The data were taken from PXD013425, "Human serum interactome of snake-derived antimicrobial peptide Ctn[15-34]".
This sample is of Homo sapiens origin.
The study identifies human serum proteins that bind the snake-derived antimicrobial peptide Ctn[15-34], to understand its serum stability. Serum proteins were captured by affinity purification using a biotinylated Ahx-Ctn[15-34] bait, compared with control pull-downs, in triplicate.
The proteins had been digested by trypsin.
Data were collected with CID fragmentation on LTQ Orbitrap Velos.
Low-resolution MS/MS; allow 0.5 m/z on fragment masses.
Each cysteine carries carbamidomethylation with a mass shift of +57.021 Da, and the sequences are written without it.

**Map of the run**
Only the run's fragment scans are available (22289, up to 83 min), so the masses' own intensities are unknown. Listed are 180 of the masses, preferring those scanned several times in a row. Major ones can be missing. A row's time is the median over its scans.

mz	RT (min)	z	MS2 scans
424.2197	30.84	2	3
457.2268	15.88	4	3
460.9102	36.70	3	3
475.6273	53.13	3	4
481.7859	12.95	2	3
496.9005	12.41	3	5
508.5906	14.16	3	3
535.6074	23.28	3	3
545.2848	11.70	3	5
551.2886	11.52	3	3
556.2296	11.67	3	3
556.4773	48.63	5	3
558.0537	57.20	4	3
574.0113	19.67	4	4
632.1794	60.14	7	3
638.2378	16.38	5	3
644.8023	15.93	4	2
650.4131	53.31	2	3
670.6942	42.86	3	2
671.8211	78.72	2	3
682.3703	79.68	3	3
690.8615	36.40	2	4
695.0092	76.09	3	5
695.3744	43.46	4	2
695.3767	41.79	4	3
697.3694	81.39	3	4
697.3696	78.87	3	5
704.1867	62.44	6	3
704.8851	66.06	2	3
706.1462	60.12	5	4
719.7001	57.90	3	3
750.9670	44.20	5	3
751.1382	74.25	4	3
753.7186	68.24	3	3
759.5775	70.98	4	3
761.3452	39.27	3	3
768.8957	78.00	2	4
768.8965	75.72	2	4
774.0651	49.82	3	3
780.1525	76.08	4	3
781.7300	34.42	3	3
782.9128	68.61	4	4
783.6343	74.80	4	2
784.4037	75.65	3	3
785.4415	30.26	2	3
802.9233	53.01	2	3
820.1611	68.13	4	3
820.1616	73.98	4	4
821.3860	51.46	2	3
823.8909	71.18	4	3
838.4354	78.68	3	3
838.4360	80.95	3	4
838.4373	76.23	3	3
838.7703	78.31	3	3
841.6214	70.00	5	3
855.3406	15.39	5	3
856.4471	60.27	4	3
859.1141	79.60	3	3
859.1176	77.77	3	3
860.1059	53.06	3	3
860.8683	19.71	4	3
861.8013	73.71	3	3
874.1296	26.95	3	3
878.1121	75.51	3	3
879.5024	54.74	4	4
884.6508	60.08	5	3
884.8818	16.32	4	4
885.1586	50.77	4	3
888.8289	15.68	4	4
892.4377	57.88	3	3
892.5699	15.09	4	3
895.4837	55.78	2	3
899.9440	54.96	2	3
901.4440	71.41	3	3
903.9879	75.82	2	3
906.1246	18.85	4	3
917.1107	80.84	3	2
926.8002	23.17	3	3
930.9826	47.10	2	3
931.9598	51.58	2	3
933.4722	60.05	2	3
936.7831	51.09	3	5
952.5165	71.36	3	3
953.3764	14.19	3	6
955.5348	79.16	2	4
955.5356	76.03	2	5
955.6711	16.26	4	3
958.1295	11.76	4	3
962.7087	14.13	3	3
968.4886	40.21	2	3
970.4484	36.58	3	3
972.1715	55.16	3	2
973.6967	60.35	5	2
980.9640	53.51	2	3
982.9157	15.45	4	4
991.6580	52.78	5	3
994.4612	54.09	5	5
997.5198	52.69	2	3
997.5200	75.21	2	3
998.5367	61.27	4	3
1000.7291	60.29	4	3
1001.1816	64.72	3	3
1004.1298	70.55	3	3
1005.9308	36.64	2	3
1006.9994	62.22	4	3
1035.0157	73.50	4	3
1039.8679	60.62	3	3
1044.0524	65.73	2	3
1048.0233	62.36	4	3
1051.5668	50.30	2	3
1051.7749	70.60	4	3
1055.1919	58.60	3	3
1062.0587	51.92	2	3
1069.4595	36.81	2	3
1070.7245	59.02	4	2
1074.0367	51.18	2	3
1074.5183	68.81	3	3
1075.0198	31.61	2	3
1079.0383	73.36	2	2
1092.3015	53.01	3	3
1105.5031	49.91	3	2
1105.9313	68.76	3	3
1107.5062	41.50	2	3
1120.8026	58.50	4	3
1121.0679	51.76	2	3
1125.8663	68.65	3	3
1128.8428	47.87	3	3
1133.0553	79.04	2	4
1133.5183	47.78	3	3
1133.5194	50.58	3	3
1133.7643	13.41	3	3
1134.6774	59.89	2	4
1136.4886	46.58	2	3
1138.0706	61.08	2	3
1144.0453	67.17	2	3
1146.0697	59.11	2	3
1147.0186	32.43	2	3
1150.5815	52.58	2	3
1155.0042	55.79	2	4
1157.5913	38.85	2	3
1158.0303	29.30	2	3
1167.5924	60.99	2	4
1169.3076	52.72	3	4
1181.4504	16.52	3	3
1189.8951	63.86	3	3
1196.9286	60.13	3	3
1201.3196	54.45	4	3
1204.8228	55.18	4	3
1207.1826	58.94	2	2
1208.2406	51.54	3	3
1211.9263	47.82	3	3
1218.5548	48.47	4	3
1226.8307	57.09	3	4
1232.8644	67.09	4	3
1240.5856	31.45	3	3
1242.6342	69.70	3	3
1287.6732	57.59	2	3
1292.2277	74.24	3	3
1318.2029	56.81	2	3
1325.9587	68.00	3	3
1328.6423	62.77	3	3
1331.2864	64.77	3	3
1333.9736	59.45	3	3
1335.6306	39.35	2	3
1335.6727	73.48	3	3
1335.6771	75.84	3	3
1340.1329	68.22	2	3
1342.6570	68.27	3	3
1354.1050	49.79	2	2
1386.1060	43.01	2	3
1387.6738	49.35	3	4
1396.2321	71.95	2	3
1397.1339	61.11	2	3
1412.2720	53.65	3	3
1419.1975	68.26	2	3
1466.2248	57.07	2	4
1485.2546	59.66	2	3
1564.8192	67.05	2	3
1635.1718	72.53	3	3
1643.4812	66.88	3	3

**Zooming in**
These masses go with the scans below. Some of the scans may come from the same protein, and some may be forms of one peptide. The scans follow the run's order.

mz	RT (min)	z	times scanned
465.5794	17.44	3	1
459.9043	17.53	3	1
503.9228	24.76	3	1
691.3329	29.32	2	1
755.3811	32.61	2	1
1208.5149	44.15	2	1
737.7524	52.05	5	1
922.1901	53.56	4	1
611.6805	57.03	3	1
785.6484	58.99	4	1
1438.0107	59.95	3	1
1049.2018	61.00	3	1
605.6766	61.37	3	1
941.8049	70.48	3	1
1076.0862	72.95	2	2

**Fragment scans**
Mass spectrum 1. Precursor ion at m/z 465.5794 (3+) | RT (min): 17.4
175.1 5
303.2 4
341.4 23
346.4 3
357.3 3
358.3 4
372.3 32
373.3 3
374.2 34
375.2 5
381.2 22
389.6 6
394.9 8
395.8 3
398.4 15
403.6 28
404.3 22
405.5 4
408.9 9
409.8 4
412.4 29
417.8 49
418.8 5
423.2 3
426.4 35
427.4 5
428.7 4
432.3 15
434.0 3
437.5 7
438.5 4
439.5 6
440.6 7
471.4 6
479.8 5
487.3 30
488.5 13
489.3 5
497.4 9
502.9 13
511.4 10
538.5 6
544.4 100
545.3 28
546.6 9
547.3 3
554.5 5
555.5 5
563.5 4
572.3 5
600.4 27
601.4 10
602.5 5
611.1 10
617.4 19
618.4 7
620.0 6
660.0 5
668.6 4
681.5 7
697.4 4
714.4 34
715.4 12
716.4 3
Suggested sequence: RLSNENHGIAQR
Confidence: 99%
Runners-up: nothing close
Interpreted peaks:
175.1 5 y(1)
303.2 4 y(2)
341.4 23 unassigned
346.4 3 unassigned
357.3 3 b(3)
358.3 4 unassigned
372.3 32 unassigned
373.3 3 unassigned
374.2 34 y(3)
375.2 5 y(3) M+1
381.2 22 unassigned
389.6 6 unassigned
394.9 8 unassigned
395.8 3 unassigned
398.4 15 y(7)^2
403.6 28 unassigned
404.3 22 unassigned
405.5 4 unassigned
408.9 9 unassigned
409.8 4 unassigned
412.4 29 unassigned
417.8 49 unassigned
418.8 5 unassigned
423.2 3 unassigned
426.4 35 b(7)^2
427.4 5 unassigned
428.7 4 unassigned
432.3 15 unassigned
434.0 3 unassigned
437.5 7 unassigned
438.5 4 unassigned
439.5 6 unassigned
440.6 7 unassigned
471.4 6 b(4)
479.8 5 unassigned
487.3 30 y(4)
488.5 13 y(4) M+1
489.3 5 unassigned
497.4 9 unassigned
502.9 13 unassigned
511.4 10 b(9)^2
538.5 6 unassigned
544.4 100 y(5)
545.3 28 y(5) M+1
546.6 9 unassigned
547.3 3 unassigned
554.5 5 unassigned
555.5 5 unassigned
563.5 4 y(10)^2
572.3 5 unassigned
600.4 27 b(5)
601.4 10 b(5) M+1
602.5 5 unassigned
611.1 10 b(11)^2 or y(11)-18^2
617.4 19 unassigned
618.4 7 unassigned
620.0 6 y(11)^2
660.0 5 unassigned
668.6 4 unassigned
681.5 7 y(6)
697.4 4 unassigned
714.4 34 b(6)
715.4 12 b(6) M+1
716.4 3 unassigned

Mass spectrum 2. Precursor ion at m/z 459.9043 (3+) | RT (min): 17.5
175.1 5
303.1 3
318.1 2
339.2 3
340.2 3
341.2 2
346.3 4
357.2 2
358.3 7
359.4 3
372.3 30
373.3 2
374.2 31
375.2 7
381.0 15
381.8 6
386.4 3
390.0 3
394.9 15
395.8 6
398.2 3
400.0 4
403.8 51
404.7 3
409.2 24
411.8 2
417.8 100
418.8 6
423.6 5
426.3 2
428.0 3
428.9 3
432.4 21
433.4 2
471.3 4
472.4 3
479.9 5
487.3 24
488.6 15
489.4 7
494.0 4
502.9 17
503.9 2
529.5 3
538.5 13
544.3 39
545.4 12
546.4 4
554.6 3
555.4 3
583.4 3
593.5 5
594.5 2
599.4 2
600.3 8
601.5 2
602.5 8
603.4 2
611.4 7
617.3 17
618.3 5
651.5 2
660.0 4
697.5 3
Against scan 1, the neutral mass is about 17.03 Da lighter. Shared peaks include that scan's b(4), b(5), y(1), y(3), y(4) and y(5). Moved by the same mass, divided by the ion's charge: scan 1's b(7)^2 to 417.8, b(9)^2 to 502.9.
Suggested sequence: RLSNEN[-17.0265]HGIAQR
Confidence: 70%
Runners-up: RLSN[-17.0265]ENHGIAQR (5%)
Interpreted peaks under the best match:
175.1 5 y(1)
303.1 3 unassigned
318.1 2 unassigned
339.2 3 b(3)-18
340.2 3 unassigned
341.2 2 unassigned
346.3 4 unassigned
357.2 2 unassigned
358.3 7 unassigned
359.4 3 unassigned
372.3 30 unassigned
373.3 2 unassigned
374.2 31 y(3)
375.2 7 y(3) M+1
381.0 15 unassigned
381.8 6 unassigned
386.4 3 unassigned
390.0 3 unassigned
394.9 15 unassigned
395.8 6 unassigned
398.2 3 unassigned
400.0 4 unassigned
403.8 51 unassigned
404.7 3 unassigned
409.2 24 b(7)-17^2 or b(7)-18^2
411.8 2 unassigned
417.8 100 b(7)^2
418.8 6 unassigned
423.6 5 unassigned
426.3 2 unassigned
428.0 3 unassigned
428.9 3 unassigned
432.4 21 unassigned
433.4 2 unassigned
471.3 4 b(4)
472.4 3 unassigned
479.9 5 unassigned
487.3 24 y(4)
488.6 15 unassigned
489.4 7 unassigned
494.0 4 unassigned
502.9 17 b(9)^2
503.9 2 unassigned
529.5 3 unassigned
538.5 13 b(10)^2
544.3 39 y(5)
545.4 12 y(5) M+1
546.4 4 unassigned
554.6 3 unassigned
555.4 3 unassigned
583.4 3 unassigned
593.5 5 unassigned
594.5 2 unassigned
599.4 2 unassigned
600.3 8 b(5)
601.5 2 b(5) M+1
602.5 8 b(11)^2 or y(11)-18^2
603.4 2 unassigned
611.4 7 unassigned
617.3 17 unassigned
618.3 5 unassigned
651.5 2 unassigned
660.0 4 unassigned
697.5 3 unassigned

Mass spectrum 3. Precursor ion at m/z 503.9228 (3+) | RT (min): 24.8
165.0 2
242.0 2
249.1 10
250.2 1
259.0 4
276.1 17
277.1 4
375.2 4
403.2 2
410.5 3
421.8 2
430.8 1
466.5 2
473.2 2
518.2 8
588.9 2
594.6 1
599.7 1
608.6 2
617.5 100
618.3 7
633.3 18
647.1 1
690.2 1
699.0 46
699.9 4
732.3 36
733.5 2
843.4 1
Suggested sequence: IYGNQDT[+27.9949]SSQLKK
Confidence: 35%
Runners-up: IYGNQDTS[+27.9949]SQLKK (25%); IYGNQDTSS[+27.9949]QLKK (25%)
Interpreted peaks under the best match:
165.0 2 unassigned
242.0 2 unassigned
249.1 10 a(2)
250.2 1 unassigned
259.0 4 unassigned
276.1 17 unassigned
277.1 4 unassigned
375.2 4 unassigned
403.2 2 unassigned
410.5 3 y(7)^2
421.8 2 unassigned
430.8 1 unassigned
466.5 2 unassigned
473.2 2 unassigned
518.2 8 unassigned
588.9 2 unassigned
594.6 1 unassigned
599.7 1 unassigned
608.6 2 unassigned
617.5 100 y(11)^2
618.3 7 unassigned
633.3 18 unassigned
647.1 1 unassigned
690.2 1 unassigned
699.0 46 y(12)^2
699.9 4 unassigned
732.3 36 unassigned
733.5 2 unassigned
843.4 1 unassigned

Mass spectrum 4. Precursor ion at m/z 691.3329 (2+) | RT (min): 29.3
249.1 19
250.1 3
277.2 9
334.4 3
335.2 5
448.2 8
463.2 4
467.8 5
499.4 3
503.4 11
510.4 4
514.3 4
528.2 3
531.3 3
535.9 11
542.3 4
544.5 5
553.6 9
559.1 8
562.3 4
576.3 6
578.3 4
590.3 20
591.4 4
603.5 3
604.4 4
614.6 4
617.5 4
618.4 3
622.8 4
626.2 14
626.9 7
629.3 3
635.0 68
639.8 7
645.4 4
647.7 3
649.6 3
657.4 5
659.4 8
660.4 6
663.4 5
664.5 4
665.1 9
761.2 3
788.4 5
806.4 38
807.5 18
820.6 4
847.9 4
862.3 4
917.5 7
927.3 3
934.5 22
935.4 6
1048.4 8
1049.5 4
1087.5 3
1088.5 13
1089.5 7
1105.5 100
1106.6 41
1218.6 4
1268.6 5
Suggested sequence: IYGNQDTSS[+27.9949]QLK
Confidence: 60%
Runners-up: nothing close
Interpreted peaks:
249.1 19 a(2)
250.1 3 unassigned
277.2 9 b(2)
334.4 3 unassigned
335.2 5 unassigned
448.2 8 b(4)
463.2 4 unassigned
467.8 5 y(8)^2
499.4 3 unassigned
503.4 11 y(4)
510.4 4 unassigned
514.3 4 unassigned
528.2 3 unassigned
531.3 3 unassigned
535.9 11 unassigned
542.3 4 unassigned
544.5 5 unassigned
553.6 9 y(10)^2
559.1 8 unassigned
562.3 4 unassigned
576.3 6 b(5)
578.3 4 unassigned
590.3 20 y(5)
591.4 4 y(5) M+1
603.5 3 unassigned
604.4 4 unassigned
614.6 4 unassigned
617.5 4 unassigned
618.4 3 unassigned
622.8 4 unassigned
626.2 14 unassigned
626.9 7 unassigned
629.3 3 unassigned
635.0 68 y(11)^2
639.8 7 unassigned
645.4 4 unassigned
647.7 3 unassigned
649.6 3 unassigned
657.4 5 unassigned
659.4 8 unassigned
660.4 6 unassigned
663.4 5 a(6)
664.5 4 unassigned
665.1 9 unassigned
761.2 3 unassigned
788.4 5 y(7)-18
806.4 38 y(7)
807.5 18 y(7) M+1
820.6 4 unassigned
847.9 4 unassigned
862.3 4 b(8)-17
917.5 7 y(8)-17
927.3 3 unassigned
934.5 22 y(8)
935.4 6 y(8) M+1
1048.4 8 unassigned
1049.5 4 unassigned
1087.5 3 y(10)-18
1088.5 13 y(10)-17
1089.5 7 y(10)-17 M+1
1105.5 100 y(10)
1106.6 41 y(10) M+1
1218.6 4 b(11)-17
1268.6 5 y(11)

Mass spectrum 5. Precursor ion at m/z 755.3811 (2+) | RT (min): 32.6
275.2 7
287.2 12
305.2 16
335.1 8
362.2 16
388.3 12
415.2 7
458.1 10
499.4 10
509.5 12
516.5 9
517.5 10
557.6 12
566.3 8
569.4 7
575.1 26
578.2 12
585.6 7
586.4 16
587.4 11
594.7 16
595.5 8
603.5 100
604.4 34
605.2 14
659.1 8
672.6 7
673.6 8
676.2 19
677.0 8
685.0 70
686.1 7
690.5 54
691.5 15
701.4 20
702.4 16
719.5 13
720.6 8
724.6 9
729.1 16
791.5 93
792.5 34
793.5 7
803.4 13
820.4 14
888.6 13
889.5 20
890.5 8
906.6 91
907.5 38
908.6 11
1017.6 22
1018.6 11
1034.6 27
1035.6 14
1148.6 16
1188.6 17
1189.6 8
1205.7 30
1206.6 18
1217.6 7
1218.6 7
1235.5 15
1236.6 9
Suggested sequence: [+27.9949]-IYGNQDTSSQLKK
Confidence: 90%
Runners-up: nothing close
Interpreted peaks:
275.2 7 y(2)
287.2 12 b(2)-18
305.2 16 b(2)
335.1 8 unassigned
362.2 16 b(3)
388.3 12 y(3)
415.2 7 unassigned
458.1 10 unassigned
499.4 10 y(4)-17
509.5 12 unassigned
516.5 9 y(4)
517.5 10 unassigned
557.6 12 unassigned
566.3 8 unassigned
569.4 7 unassigned
575.1 26 y(10)^2
578.2 12 unassigned
585.6 7 unassigned
586.4 16 y(5)-17 or b(5)-18
587.4 11 unassigned
594.7 16 unassigned
595.5 8 unassigned
603.5 100 y(5) or y(11)^2
604.4 34 unassigned
605.2 14 unassigned
659.1 8 unassigned
672.6 7 unassigned
673.6 8 unassigned
676.2 19 unassigned
677.0 8 unassigned
685.0 70 y(12)^2
686.1 7 unassigned
690.5 54 y(6)
691.5 15 y(6) M+1
701.4 20 b(6)-18
702.4 16 unassigned
719.5 13 unassigned
720.6 8 unassigned
724.6 9 unassigned
729.1 16 unassigned
791.5 93 y(7)
792.5 34 y(7) M+1
793.5 7 unassigned
803.4 13 b(7)-17
820.4 14 b(7)
888.6 13 y(8)-18
889.5 20 y(8)-17 or b(8)-18
890.5 8 unassigned
906.6 91 y(8)
907.5 38 y(8) M+1
908.6 11 unassigned
1017.6 22 y(9)-17
1018.6 11 y(9)-17 M+1
1034.6 27 y(9)
1035.6 14 y(9) M+1
1148.6 16 y(10)
1188.6 17 y(11)-17
1189.6 8 y(11)-17 M+1
1205.7 30 y(11)
1206.6 18 y(11) M+1
1217.6 7 b(11)-18
1218.6 7 unassigned
1235.5 15 b(11)
1236.6 9 b(11) M+1

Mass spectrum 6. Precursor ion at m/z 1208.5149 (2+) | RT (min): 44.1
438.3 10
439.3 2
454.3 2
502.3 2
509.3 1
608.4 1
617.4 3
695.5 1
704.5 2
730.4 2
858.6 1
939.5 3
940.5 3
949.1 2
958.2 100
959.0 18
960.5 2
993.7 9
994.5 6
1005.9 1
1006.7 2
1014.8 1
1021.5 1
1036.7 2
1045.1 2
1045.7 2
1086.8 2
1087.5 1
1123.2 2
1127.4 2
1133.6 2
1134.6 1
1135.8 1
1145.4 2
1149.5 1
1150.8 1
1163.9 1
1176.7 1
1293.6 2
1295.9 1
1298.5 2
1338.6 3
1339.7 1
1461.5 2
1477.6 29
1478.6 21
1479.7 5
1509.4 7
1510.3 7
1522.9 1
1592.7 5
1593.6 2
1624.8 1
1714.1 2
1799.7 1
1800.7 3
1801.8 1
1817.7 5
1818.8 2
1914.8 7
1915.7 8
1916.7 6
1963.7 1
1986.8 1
Suggested sequence: MLADAPPQDPSCCS[+27.9949]GALYYGSK
Confidence: 65%
Runners-up: MLADAPPQDPS[+27.9949]CCSGALYYGSK (20%)
Interpreted peaks under the best match:
438.3 10 unassigned
439.3 2 unassigned
454.3 2 y(4)
502.3 2 b(5)
509.3 1 unassigned
608.4 1 unassigned
617.4 3 y(5)
695.5 1 unassigned
704.5 2 unassigned
730.4 2 y(6)
858.6 1 unassigned
939.5 3 b(9)
940.5 3 unassigned
949.1 2 y(17)-18^2
958.2 100 y(17)^2
959.0 18 unassigned
960.5 2 unassigned
993.7 9 y(18)^2
994.5 6 unassigned
1005.9 1 unassigned
1006.7 2 unassigned
1014.8 1 unassigned
1021.5 1 unassigned
1036.7 2 unassigned
1045.1 2 unassigned
1045.7 2 unassigned
1086.8 2 unassigned
1087.5 1 unassigned
1123.2 2 unassigned
1127.4 2 unassigned
1133.6 2 unassigned
1134.6 1 unassigned
1135.8 1 unassigned
1145.4 2 unassigned
1149.5 1 unassigned
1150.8 1 unassigned
1163.9 1 unassigned
1176.7 1 unassigned
1293.6 2 y(11)
1295.9 1 unassigned
1298.5 2 unassigned
1338.6 3 unassigned
1339.7 1 unassigned
1461.5 2 unassigned
1477.6 29 y(13)
1478.6 21 y(13) M+1
1479.7 5 unassigned
1509.4 7 unassigned
1510.3 7 unassigned
1522.9 1 unassigned
1592.7 5 y(14)
1593.6 2 y(14) M+1
1624.8 1 unassigned
1714.1 2 unassigned
1799.7 1 unassigned
1800.7 3 y(16)-17
1801.8 1 y(16)-17 M+1
1817.7 5 y(16)
1818.8 2 y(16) M+1
1914.8 7 y(17)
1915.7 8 y(17) M+1
1916.7 6 unassigned
1963.7 1 unassigned
1986.8 1 unassigned

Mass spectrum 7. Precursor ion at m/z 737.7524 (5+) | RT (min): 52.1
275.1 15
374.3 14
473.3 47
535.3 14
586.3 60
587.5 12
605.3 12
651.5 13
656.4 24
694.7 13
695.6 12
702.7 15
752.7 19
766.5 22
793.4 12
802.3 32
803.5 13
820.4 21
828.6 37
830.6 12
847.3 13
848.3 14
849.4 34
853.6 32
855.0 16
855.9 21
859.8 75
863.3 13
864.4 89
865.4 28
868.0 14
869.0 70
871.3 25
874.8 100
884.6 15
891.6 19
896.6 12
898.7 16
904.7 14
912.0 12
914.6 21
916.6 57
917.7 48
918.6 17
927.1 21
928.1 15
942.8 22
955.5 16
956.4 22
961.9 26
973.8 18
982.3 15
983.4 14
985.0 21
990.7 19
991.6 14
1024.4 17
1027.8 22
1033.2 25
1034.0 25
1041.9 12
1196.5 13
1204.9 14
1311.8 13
Suggested sequence: N[+0.9840]VQFNYPHTSVTDVTQNNFHNYFGGSEIVVAGK
Confidence: 50%
Runners-up: NVQFN[+0.9840]YPHTSVTDVTQNNFHNYFGGSEIVVAGK (15%); NVQ[+0.9840]FNYPHTSVTDVTQNNFHNYFGGSEIVVAGK (10%); NVQFNYPHTSVTDVTQ[+0.9840]NNFHNYFGGSEIVVAGK (5%)
Interpreted peaks under the best match:
275.1 15 y(3)
374.3 14 y(4)
473.3 47 y(5)
535.3 14 unassigned
586.3 60 y(6)
587.5 12 y(6) M+1
605.3 12 unassigned
651.5 13 unassigned
656.4 24 unassigned
694.7 13 unassigned
695.6 12 unassigned
702.7 15 unassigned
752.7 19 b(13)^2
766.5 22 unassigned
793.4 12 unassigned
802.3 32 y(8) or b(14)^2
803.5 13 unassigned
820.4 21 unassigned
828.6 37 unassigned
830.6 12 unassigned
847.3 13 b(7)-17
848.3 14 unassigned
849.4 34 unassigned
853.6 32 unassigned
855.0 16 unassigned
855.9 21 unassigned
859.8 75 y(9)
863.3 13 unassigned
864.4 89 b(7)
865.4 28 b(7) M+1
868.0 14 unassigned
869.0 70 unassigned
871.3 25 unassigned
874.8 100 b(22)^3
884.6 15 unassigned
891.6 19 unassigned
896.6 12 unassigned
898.7 16 unassigned
904.7 14 unassigned
912.0 12 unassigned
914.6 21 unassigned
916.6 57 y(10)
917.7 48 unassigned
918.6 17 unassigned
927.1 21 y(17)^2
928.1 15 unassigned
942.8 22 unassigned
955.5 16 unassigned
956.4 22 unassigned
961.9 26 b(25)^3
973.8 18 y(27)^3 or b(17)^2
982.3 15 unassigned
983.4 14 unassigned
985.0 21 unassigned
990.7 19 unassigned
991.6 14 unassigned
1024.4 17 unassigned
1027.8 22 unassigned
1033.2 25 unassigned
1034.0 25 b(27)^3
1041.9 12 y(19)^2
1196.5 13 unassigned
1204.9 14 unassigned
1311.8 13 b(22)^2

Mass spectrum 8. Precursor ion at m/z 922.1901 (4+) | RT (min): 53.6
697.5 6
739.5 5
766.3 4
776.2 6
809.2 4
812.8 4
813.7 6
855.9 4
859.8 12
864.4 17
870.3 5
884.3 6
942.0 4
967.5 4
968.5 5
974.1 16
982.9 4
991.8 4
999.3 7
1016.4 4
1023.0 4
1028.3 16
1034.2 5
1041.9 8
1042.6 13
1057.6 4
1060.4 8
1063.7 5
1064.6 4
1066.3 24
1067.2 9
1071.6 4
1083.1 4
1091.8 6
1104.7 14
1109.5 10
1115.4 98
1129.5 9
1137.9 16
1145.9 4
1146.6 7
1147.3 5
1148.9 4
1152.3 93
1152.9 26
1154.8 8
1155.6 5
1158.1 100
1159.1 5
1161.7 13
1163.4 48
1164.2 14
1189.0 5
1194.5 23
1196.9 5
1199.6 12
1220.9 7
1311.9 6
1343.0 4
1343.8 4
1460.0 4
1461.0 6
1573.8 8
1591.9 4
Suggested sequence: NVQFNYPHTSVTDVTQ[+0.9840]NNFHNYFGGSEIVVAGK at M+1
Confidence: 50%
Runners-up: NVQFNYPHTSVTDVTQNNFHN[+0.9840]YFGGSEIVVAGK at M+1 (20%)
Interpreted peaks under the best match:
697.5 6 y(7)-18
739.5 5 unassigned
766.3 4 b(6)
776.2 6 unassigned
809.2 4 unassigned
812.8 4 unassigned
813.7 6 unassigned
855.9 4 unassigned
859.8 12 unassigned
864.4 17 unassigned
870.3 5 unassigned
884.3 6 unassigned
942.0 4 unassigned
967.5 4 unassigned
968.5 5 unassigned
974.1 16 b(17)^2 or y(27)^3
982.9 4 unassigned
991.8 4 y(18)^2
999.3 7 unassigned
1016.4 4 unassigned
1023.0 4 unassigned
1028.3 16 unassigned
1034.2 5 unassigned
1041.9 8 y(19)^2
1042.6 13 unassigned
1057.6 4 unassigned
1060.4 8 unassigned
1063.7 5 y(11)
1064.6 4 y(11) M+1
1066.3 24 y(29)^3
1067.2 9 unassigned
1071.6 4 unassigned
1083.1 4 unassigned
1091.8 6 y(20)^2
1104.7 14 b(19)^2 or b(29)^3
1109.5 10 unassigned
1115.4 98 y(30)^3
1129.5 9 unassigned
1137.9 16 b(30)^3
1145.9 4 unassigned
1146.6 7 unassigned
1147.3 5 unassigned
1148.9 4 unassigned
1152.3 93 y(31)-18^3 or y(31)-17^3
1152.9 26 unassigned
1154.8 8 unassigned
1155.6 5 unassigned
1158.1 100 y(31)^3
1159.1 5 unassigned
1161.7 13 unassigned
1163.4 48 unassigned
1164.2 14 unassigned
1189.0 5 unassigned
1194.5 23 unassigned
1196.9 5 unassigned
1199.6 12 y(22)^2
1220.9 7 unassigned
1311.9 6 unassigned
1343.0 4 unassigned
1343.8 4 unassigned
1460.0 4 unassigned
1461.0 6 unassigned
1573.8 8 unassigned
1591.9 4 unassigned

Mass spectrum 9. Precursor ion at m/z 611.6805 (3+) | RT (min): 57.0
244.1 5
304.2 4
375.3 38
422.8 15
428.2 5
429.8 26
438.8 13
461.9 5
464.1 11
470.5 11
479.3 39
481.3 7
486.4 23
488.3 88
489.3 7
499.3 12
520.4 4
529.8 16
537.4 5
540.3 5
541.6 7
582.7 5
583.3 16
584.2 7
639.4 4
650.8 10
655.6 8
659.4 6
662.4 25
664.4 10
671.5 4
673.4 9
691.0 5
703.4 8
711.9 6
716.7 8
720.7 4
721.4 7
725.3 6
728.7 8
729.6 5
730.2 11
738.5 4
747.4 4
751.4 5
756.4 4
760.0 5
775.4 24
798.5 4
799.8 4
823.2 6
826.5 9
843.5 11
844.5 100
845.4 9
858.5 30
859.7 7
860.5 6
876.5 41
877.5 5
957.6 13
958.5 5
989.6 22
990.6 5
Suggested sequence: KLWAYLTIN[+0.9840]QLLAER
Confidence: 85%
Runners-up: KLWAYLTINQ[+0.9840]LLAER (15%)
Interpreted peaks under the best match:
244.1 5 unassigned
304.2 4 y(2)
375.3 38 y(3)
422.8 15 y(7)^2
428.2 5 b(3)
429.8 26 b(7)-18^2
438.8 13 b(7)^2
461.9 5 unassigned
464.1 11 unassigned
470.5 11 y(8)-18^2
479.3 39 y(8)^2
481.3 7 b(4)-18
486.4 23 b(8)-18^2
488.3 88 y(4)
489.3 7 y(4) M+1
499.3 12 b(4)
520.4 4 unassigned
529.8 16 y(9)^2
537.4 5 unassigned
540.3 5 unassigned
541.6 7 unassigned
582.7 5 unassigned
583.3 16 y(5)-18
584.2 7 y(5)-18 M+1
639.4 4 unassigned
650.8 10 unassigned
655.6 8 unassigned
659.4 6 unassigned
662.4 25 b(5)
664.4 10 b(11)-18^2
671.5 4 unassigned
673.4 9 b(11)^2
691.0 5 unassigned
703.4 8 y(12)^2
711.9 6 unassigned
716.7 8 unassigned
720.7 4 unassigned
721.4 7 unassigned
725.3 6 unassigned
728.7 8 unassigned
729.6 5 unassigned
730.2 11 b(12)^2
738.5 4 unassigned
747.4 4 unassigned
751.4 5 unassigned
756.4 4 unassigned
760.0 5 unassigned
775.4 24 b(6)
798.5 4 unassigned
799.8 4 unassigned
823.2 6 unassigned
826.5 9 y(7)-18
843.5 11 unassigned
844.5 100 y(7)
845.4 9 y(7) M+1
858.5 30 b(7)-18
859.7 7 unassigned
860.5 6 unassigned
876.5 41 b(7)
877.5 5 b(7) M+1
957.6 13 y(8)
958.5 5 y(8) M+1
989.6 22 b(8)
990.6 5 b(8) M+1

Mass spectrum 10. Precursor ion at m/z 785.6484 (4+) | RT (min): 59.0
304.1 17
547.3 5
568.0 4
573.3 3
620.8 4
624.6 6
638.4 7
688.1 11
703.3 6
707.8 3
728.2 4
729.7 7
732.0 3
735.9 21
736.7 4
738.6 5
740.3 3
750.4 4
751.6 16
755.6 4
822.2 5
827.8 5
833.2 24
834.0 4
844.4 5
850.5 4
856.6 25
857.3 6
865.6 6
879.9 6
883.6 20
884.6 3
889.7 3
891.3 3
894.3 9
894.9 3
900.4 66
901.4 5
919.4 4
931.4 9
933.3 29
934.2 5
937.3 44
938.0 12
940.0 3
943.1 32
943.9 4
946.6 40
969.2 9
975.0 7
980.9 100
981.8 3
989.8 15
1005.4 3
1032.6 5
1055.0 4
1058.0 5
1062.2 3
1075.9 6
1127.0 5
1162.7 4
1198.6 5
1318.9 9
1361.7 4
Suggested sequence: no reliable match

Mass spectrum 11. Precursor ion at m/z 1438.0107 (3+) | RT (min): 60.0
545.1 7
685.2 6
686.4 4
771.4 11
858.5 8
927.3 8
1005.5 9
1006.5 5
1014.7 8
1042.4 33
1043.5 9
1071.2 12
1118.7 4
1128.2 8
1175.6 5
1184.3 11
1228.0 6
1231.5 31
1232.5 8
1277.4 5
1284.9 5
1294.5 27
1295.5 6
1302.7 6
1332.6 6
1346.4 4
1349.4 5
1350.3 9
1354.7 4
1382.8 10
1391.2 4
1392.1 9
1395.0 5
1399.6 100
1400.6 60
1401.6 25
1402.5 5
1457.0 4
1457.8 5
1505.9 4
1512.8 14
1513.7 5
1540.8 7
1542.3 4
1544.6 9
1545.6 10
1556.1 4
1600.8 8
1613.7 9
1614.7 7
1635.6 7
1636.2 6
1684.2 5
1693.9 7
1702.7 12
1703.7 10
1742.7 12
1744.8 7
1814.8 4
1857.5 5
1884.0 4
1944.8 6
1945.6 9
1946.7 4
Suggested sequence: YRLHDNQN[+0.9840]GWSGDSAPVELILSDETLPAPEFSPEPESGR at M+1
Confidence: 85%
Runners-up: nothing close
Interpreted peaks:
545.1 7 y(5)
685.2 6 b(5)
686.4 4 unassigned
771.4 11 y(7) or a(6)
858.5 8 unassigned
927.3 8 b(7)
1005.5 9 y(9)
1006.5 5 y(9) M+1
1014.7 8 unassigned
1042.4 33 b(8)
1043.5 9 b(8) M+1
1071.2 12 b(19)^2
1118.7 4 unassigned
1128.2 8 unassigned
1175.6 5 unassigned
1184.3 11 b(21)^2
1228.0 6 b(22)^2
1231.5 31 y(11)
1232.5 8 y(11) M+1
1277.4 5 unassigned
1284.9 5 unassigned
1294.5 27 unassigned
1295.5 6 unassigned
1302.7 6 unassigned
1332.6 6 unassigned
1346.4 4 unassigned
1349.4 5 unassigned
1350.3 9 unassigned
1354.7 4 unassigned
1382.8 10 unassigned
1391.2 4 b(25)-18^2
1392.1 9 unassigned
1395.0 5 unassigned
1399.6 100 y(13)
1400.6 60 y(13) M+1
1401.6 25 unassigned
1402.5 5 unassigned
1457.0 4 unassigned
1457.8 5 unassigned
1505.9 4 unassigned
1512.8 14 y(14)
1513.7 5 unassigned
1540.8 7 b(28)^2
1542.3 4 unassigned
1544.6 9 b(13)
1545.6 10 b(13) M+1
1556.1 4 unassigned
1600.8 8 unassigned
1613.7 9 y(15)
1614.7 7 y(15) M+1
1635.6 7 unassigned
1636.2 6 unassigned
1684.2 5 unassigned
1693.9 7 unassigned
1702.7 12 b(15)
1703.7 10 b(15) M+1
1742.7 12 y(16)
1744.8 7 unassigned
1814.8 4 unassigned
1857.5 5 unassigned
1884.0 4 b(34)^2
1944.8 6 y(18)
1945.6 9 y(18) M+1
1946.7 4 unassigned

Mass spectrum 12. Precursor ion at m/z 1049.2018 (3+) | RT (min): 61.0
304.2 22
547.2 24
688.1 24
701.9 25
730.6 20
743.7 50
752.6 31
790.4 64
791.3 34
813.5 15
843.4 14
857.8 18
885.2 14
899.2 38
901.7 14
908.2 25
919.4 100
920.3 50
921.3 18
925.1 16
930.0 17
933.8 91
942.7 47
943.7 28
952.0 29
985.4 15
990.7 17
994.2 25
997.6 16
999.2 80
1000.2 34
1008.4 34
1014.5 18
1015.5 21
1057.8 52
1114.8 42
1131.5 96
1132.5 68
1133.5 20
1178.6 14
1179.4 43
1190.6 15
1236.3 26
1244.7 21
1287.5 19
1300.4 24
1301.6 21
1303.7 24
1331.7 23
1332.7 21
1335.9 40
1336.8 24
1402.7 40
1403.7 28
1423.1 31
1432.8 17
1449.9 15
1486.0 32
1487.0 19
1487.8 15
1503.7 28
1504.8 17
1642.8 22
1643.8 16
Suggested sequence: SILQMS[+27.9949]LDHHIVTPLTSLVIENEAGDER
Confidence: 50%
Runners-up: S[+27.9949]ILQMSLDHHIVTPLTSLVIENEAGDER (25%); [+27.9949]-SILQMSLDHHIVTPLTSLVIENEAGDER (5%)
Interpreted peaks under the best match:
304.2 22 y(2)
547.2 24 y(5)
688.1 24 unassigned
701.9 25 b(12)^2
730.6 20 unassigned
743.7 50 unassigned
752.6 31 b(13)^2
790.4 64 y(7)
791.3 34 y(7) M+1
813.5 15 unassigned
843.4 14 unassigned
857.8 18 b(15)^2
885.2 14 unassigned
899.2 38 b(16)-18^2
901.7 14 unassigned
908.2 25 b(16)^2
919.4 100 y(8)
920.3 50 y(8) M+1
921.3 18 unassigned
925.1 16 unassigned
930.0 17 unassigned
933.8 91 unassigned
942.7 47 unassigned
943.7 28 unassigned
952.0 29 b(17)^2
985.4 15 unassigned
990.7 17 unassigned
994.2 25 unassigned
997.6 16 unassigned
999.2 80 b(18)-18^2
1000.2 34 unassigned
1008.4 34 b(18)^2
1014.5 18 y(9)-18
1015.5 21 y(9)-17
1057.8 52 b(19)^2
1114.8 42 unassigned
1131.5 96 y(10)
1132.5 68 y(10) M+1
1133.5 20 unassigned
1178.6 14 b(21)^2
1179.4 43 unassigned
1190.6 15 b(10)
1236.3 26 unassigned
1244.7 21 y(11)
1287.5 19 y(23)^2
1300.4 24 b(23)^2
1301.6 21 unassigned
1303.7 24 b(11)
1331.7 23 y(12)
1332.7 21 y(12) M+1
1335.9 40 b(24)^2
1336.8 24 unassigned
1402.7 40 b(12)
1403.7 28 b(12) M+1
1423.1 31 unassigned
1432.8 17 y(13)
1449.9 15 unassigned
1486.0 32 b(27)^2
1487.0 19 unassigned
1487.8 15 unassigned
1503.7 28 b(13)
1504.8 17 b(13) M+1
1642.8 22 y(15)
1643.8 16 y(15) M+1

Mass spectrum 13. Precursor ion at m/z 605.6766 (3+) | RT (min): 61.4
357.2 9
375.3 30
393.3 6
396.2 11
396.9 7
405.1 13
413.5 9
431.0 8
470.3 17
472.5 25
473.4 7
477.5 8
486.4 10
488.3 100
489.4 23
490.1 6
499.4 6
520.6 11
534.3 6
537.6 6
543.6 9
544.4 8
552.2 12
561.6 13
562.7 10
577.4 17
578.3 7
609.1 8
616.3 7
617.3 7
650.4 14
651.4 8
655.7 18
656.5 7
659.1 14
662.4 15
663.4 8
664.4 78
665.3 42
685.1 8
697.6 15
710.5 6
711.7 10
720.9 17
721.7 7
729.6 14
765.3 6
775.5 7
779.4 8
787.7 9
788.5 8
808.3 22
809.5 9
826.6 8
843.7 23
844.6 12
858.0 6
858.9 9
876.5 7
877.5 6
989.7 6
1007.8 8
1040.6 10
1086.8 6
Relative to scan 9, this peptide measures about 18.01 Da lighter. Shared peaks include that scan's b(4), b(5), b(6), b(7), b(8), y(3) and y(4). Moved by the same mass, divided by the ion's charge: that scan's b(11)^2 to 664.4, b(12)^2 to 720.9, y(7) to 826.6.
Suggested sequence: KLWAYLTIN[-17.0265]QLLAER
Confidence: 70%
Runners-up: nothing close
Interpreted peaks:
357.2 9 y(3)-18
375.3 30 y(3)
393.3 6 unassigned
396.2 11 unassigned
396.9 7 unassigned
405.1 13 unassigned
413.5 9 unassigned
431.0 8 unassigned
470.3 17 y(8)^2 or y(4)-18
472.5 25 unassigned
473.4 7 unassigned
477.5 8 unassigned
486.4 10 b(8)-18^2
488.3 100 y(4)
489.4 23 y(4) M+1
490.1 6 unassigned
499.4 6 b(4)
520.6 11 unassigned
534.3 6 unassigned
537.6 6 unassigned
543.6 9 unassigned
544.4 8 unassigned
552.2 12 unassigned
561.6 13 unassigned
562.7 10 unassigned
577.4 17 y(10)^2
578.3 7 unassigned
609.1 8 unassigned
616.3 7 unassigned
617.3 7 unassigned
650.4 14 unassigned
651.4 8 unassigned
655.7 18 unassigned
656.5 7 unassigned
659.1 14 y(11)^2
662.4 15 b(5)
663.4 8 b(5) M+1
664.4 78 b(11)^2
665.3 42 unassigned
685.1 8 unassigned
697.6 15 unassigned
710.5 6 unassigned
711.7 10 unassigned
720.9 17 b(12)^2
721.7 7 unassigned
729.6 14 y(6)
765.3 6 unassigned
775.5 7 b(6)
779.4 8 unassigned
787.7 9 y(13)^2
788.5 8 unassigned
808.3 22 unassigned
809.5 9 unassigned
826.6 8 y(7)
843.7 23 unassigned
844.6 12 unassigned
858.0 6 unassigned
858.9 9 unassigned
876.5 7 b(7)
877.5 6 unassigned
989.7 6 b(8)
1007.8 8 unassigned
1040.6 10 y(9)
1086.8 6 unassigned

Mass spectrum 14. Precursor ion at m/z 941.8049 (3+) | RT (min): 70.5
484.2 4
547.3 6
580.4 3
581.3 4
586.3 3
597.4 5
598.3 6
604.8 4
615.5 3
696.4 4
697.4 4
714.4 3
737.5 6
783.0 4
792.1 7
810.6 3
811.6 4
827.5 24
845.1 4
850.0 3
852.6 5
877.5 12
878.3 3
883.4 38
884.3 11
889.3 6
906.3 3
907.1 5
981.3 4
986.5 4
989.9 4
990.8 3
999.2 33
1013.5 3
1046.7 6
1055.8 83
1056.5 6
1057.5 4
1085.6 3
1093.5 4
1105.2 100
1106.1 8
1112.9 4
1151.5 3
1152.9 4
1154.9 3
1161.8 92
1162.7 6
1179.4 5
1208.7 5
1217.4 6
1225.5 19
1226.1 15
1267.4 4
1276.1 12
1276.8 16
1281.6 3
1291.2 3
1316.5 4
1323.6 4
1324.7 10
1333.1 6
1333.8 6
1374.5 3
Suggested sequence: SANTQLVLETLAQMDDLQDFLSKDK
Confidence: 99%
Runners-up: nothing close
Interpreted peaks:
484.2 4 b(5)-18
547.3 6 unassigned
580.4 3 unassigned
581.3 4 unassigned
586.3 3 unassigned
597.4 5 b(6)-18
598.3 6 b(6)-17
604.8 4 unassigned
615.5 3 unassigned
696.4 4 unassigned
697.4 4 b(7)-17
714.4 3 b(7)
737.5 6 y(6)
783.0 4 unassigned
792.1 7 y(13)^2
810.6 3 unassigned
811.6 4 unassigned
827.5 24 b(8) or y(14)^2
845.1 4 unassigned
850.0 3 unassigned
852.6 5 unassigned
877.5 12 unassigned
878.3 3 unassigned
883.4 38 unassigned
884.3 11 unassigned
889.3 6 unassigned
906.3 3 unassigned
907.1 5 unassigned
981.3 4 unassigned
986.5 4 unassigned
989.9 4 unassigned
990.8 3 unassigned
999.2 33 y(17)^2
1013.5 3 unassigned
1046.7 6 unassigned
1055.8 83 y(18)^2
1056.5 6 unassigned
1057.5 4 unassigned
1085.6 3 unassigned
1093.5 4 y(9)
1105.2 100 y(19)^2
1106.1 8 unassigned
1112.9 4 unassigned
1151.5 3 unassigned
1152.9 4 unassigned
1154.9 3 unassigned
1161.8 92 y(20)^2
1162.7 6 unassigned
1179.4 5 unassigned
1208.7 5 unassigned
1217.4 6 unassigned
1225.5 19 y(21)^2
1226.1 15 unassigned
1267.4 4 unassigned
1276.1 12 y(22)^2
1276.8 16 unassigned
1281.6 3 b(23)^2
1291.2 3 unassigned
1316.5 4 unassigned
1323.6 4 y(11)
1324.7 10 y(23)-17^2 or y(23)-18^2
1333.1 6 unassigned
1333.8 6 unassigned
1374.5 3 unassigned

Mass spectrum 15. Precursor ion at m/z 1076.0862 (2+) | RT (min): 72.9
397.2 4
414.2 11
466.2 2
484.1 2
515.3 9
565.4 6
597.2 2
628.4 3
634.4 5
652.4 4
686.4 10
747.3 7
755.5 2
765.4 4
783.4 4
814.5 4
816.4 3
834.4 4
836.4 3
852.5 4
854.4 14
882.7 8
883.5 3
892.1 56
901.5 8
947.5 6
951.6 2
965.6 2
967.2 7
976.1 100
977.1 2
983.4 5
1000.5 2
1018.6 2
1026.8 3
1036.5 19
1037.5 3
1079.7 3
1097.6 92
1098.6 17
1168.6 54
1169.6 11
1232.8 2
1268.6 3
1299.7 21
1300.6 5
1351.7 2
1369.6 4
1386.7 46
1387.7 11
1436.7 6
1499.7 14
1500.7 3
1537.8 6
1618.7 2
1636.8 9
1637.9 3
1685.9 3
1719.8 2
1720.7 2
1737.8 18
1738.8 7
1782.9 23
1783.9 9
Suggested sequence: SLPAPWLSMAPVSWITPGLK
Confidence: 99%
Runners-up: nothing close
Interpreted peaks:
397.2 4 y(4)-17
414.2 11 y(4)
466.2 2 b(5)
484.1 2 unassigned
515.3 9 y(5)
565.4 6 unassigned
597.2 2 unassigned
628.4 3 y(6)
634.4 5 b(6)-18
652.4 4 b(6)
686.4 10 unassigned
747.3 7 b(7)-18
755.5 2 unassigned
765.4 4 b(7)
783.4 4 unassigned
814.5 4 y(7)
816.4 3 unassigned
834.4 4 b(8)-18
836.4 3 unassigned
852.5 4 b(8)
854.4 14 unassigned
882.7 8 unassigned
883.5 3 unassigned
892.1 56 y(16)^2
901.5 8 y(8)
947.5 6 unassigned
951.6 2 unassigned
965.6 2 unassigned
967.2 7 unassigned
976.1 100 y(18)^2
977.1 2 unassigned
983.4 5 b(9)
1000.5 2 y(9)
1018.6 2 unassigned
1026.8 3 unassigned
1036.5 19 b(10)-18
1037.5 3 b(10)-18 M+1
1079.7 3 y(10)-18
1097.6 92 y(10)
1098.6 17 y(10) M+1
1168.6 54 y(11)
1169.6 11 y(11) M+1
1232.8 2 unassigned
1268.6 3 unassigned
1299.7 21 y(12)
1300.6 5 y(12) M+1
1351.7 2 unassigned
1369.6 4 y(13)-17
1386.7 46 y(13)
1387.7 11 y(13) M+1
1436.7 6 unassigned
1499.7 14 y(14)
1500.7 3 y(14) M+1
1537.8 6 unassigned
1618.7 2 b(15)-18
1636.8 9 b(15)
1637.9 3 b(15) M+1
1685.9 3 y(15)
1719.8 2 b(16)-18
1720.7 2 b(16)-18 M+1
1737.8 18 b(16)
1738.8 7 b(16) M+1
1782.9 23 y(16)
1783.9 9 y(16) M+1

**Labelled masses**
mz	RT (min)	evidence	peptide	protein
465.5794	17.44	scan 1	RLSNENHGIAQR	ITIH2
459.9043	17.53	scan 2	RLSNEN[-17.0265]HGIAQR (uncertain)	ITIH2, if the peptide is right
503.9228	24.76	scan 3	IYGNQDT[+27.9949]SSQLKK (site uncertain)	ITIH2
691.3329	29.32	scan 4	IYGNQDTSS[+27.9949]QLK (uncertain)	ITIH2, if the peptide is right
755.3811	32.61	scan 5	[+27.9949]-IYGNQDTSSQLKK	ITIH2
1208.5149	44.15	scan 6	MLADAPPQDPSCCS[+27.9949]GALYYGSK (site uncertain)	ITIH2
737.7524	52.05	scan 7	N[+0.9840]VQFNYPHTSVTDVTQNNFHNYFGGSEIVVAGK (site uncertain)	ITIH2
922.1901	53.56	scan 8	NVQFNYPHTSVTDVTQ[+0.9840]NNFHNYFGGSEIVVAGK at M+1 (uncertain)	ITIH2, if the peptide is right
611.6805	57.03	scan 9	KLWAYLTIN[+0.9840]QLLAER (site uncertain)	ITIH2
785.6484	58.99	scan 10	unknown	-
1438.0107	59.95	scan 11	YRLHDNQN[+0.9840]GWSGDSAPVELILSDETLPAPEFSPEPESGR at M+1	A1BG
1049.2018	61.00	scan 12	SILQMS[+27.9949]LDHHIVTPLTSLVIENEAGDER (site uncertain)	ITIH2
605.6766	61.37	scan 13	KLWAYLTIN[-17.0265]QLLAER (uncertain)	ITIH2, if the peptide is right
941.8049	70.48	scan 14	SANTQLVLETLAQMDDLQDFLSKDK	ITIH2
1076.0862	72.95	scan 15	SLPAPWLSMAPVSWITPGLK	A1BG

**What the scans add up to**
- Scans 1, 3, 5, 6, 7, 9, 12 and 14: 7 peptides of Inter-alpha-trypsin inhibitor heavy chain H2 (ITIH2, P19823). These scans cover residues 464-488, 500-532, 549-573, 582-596 and 611-660 of its 946 residues. Scans 2, 4, 8 and 13 may belong here too.
- Scans 11 and 15: 2 peptides of Alpha-1B-glycoprotein (A1BG, P04217). These scans cover residues 115-134 and 281-319 of its 495 residues.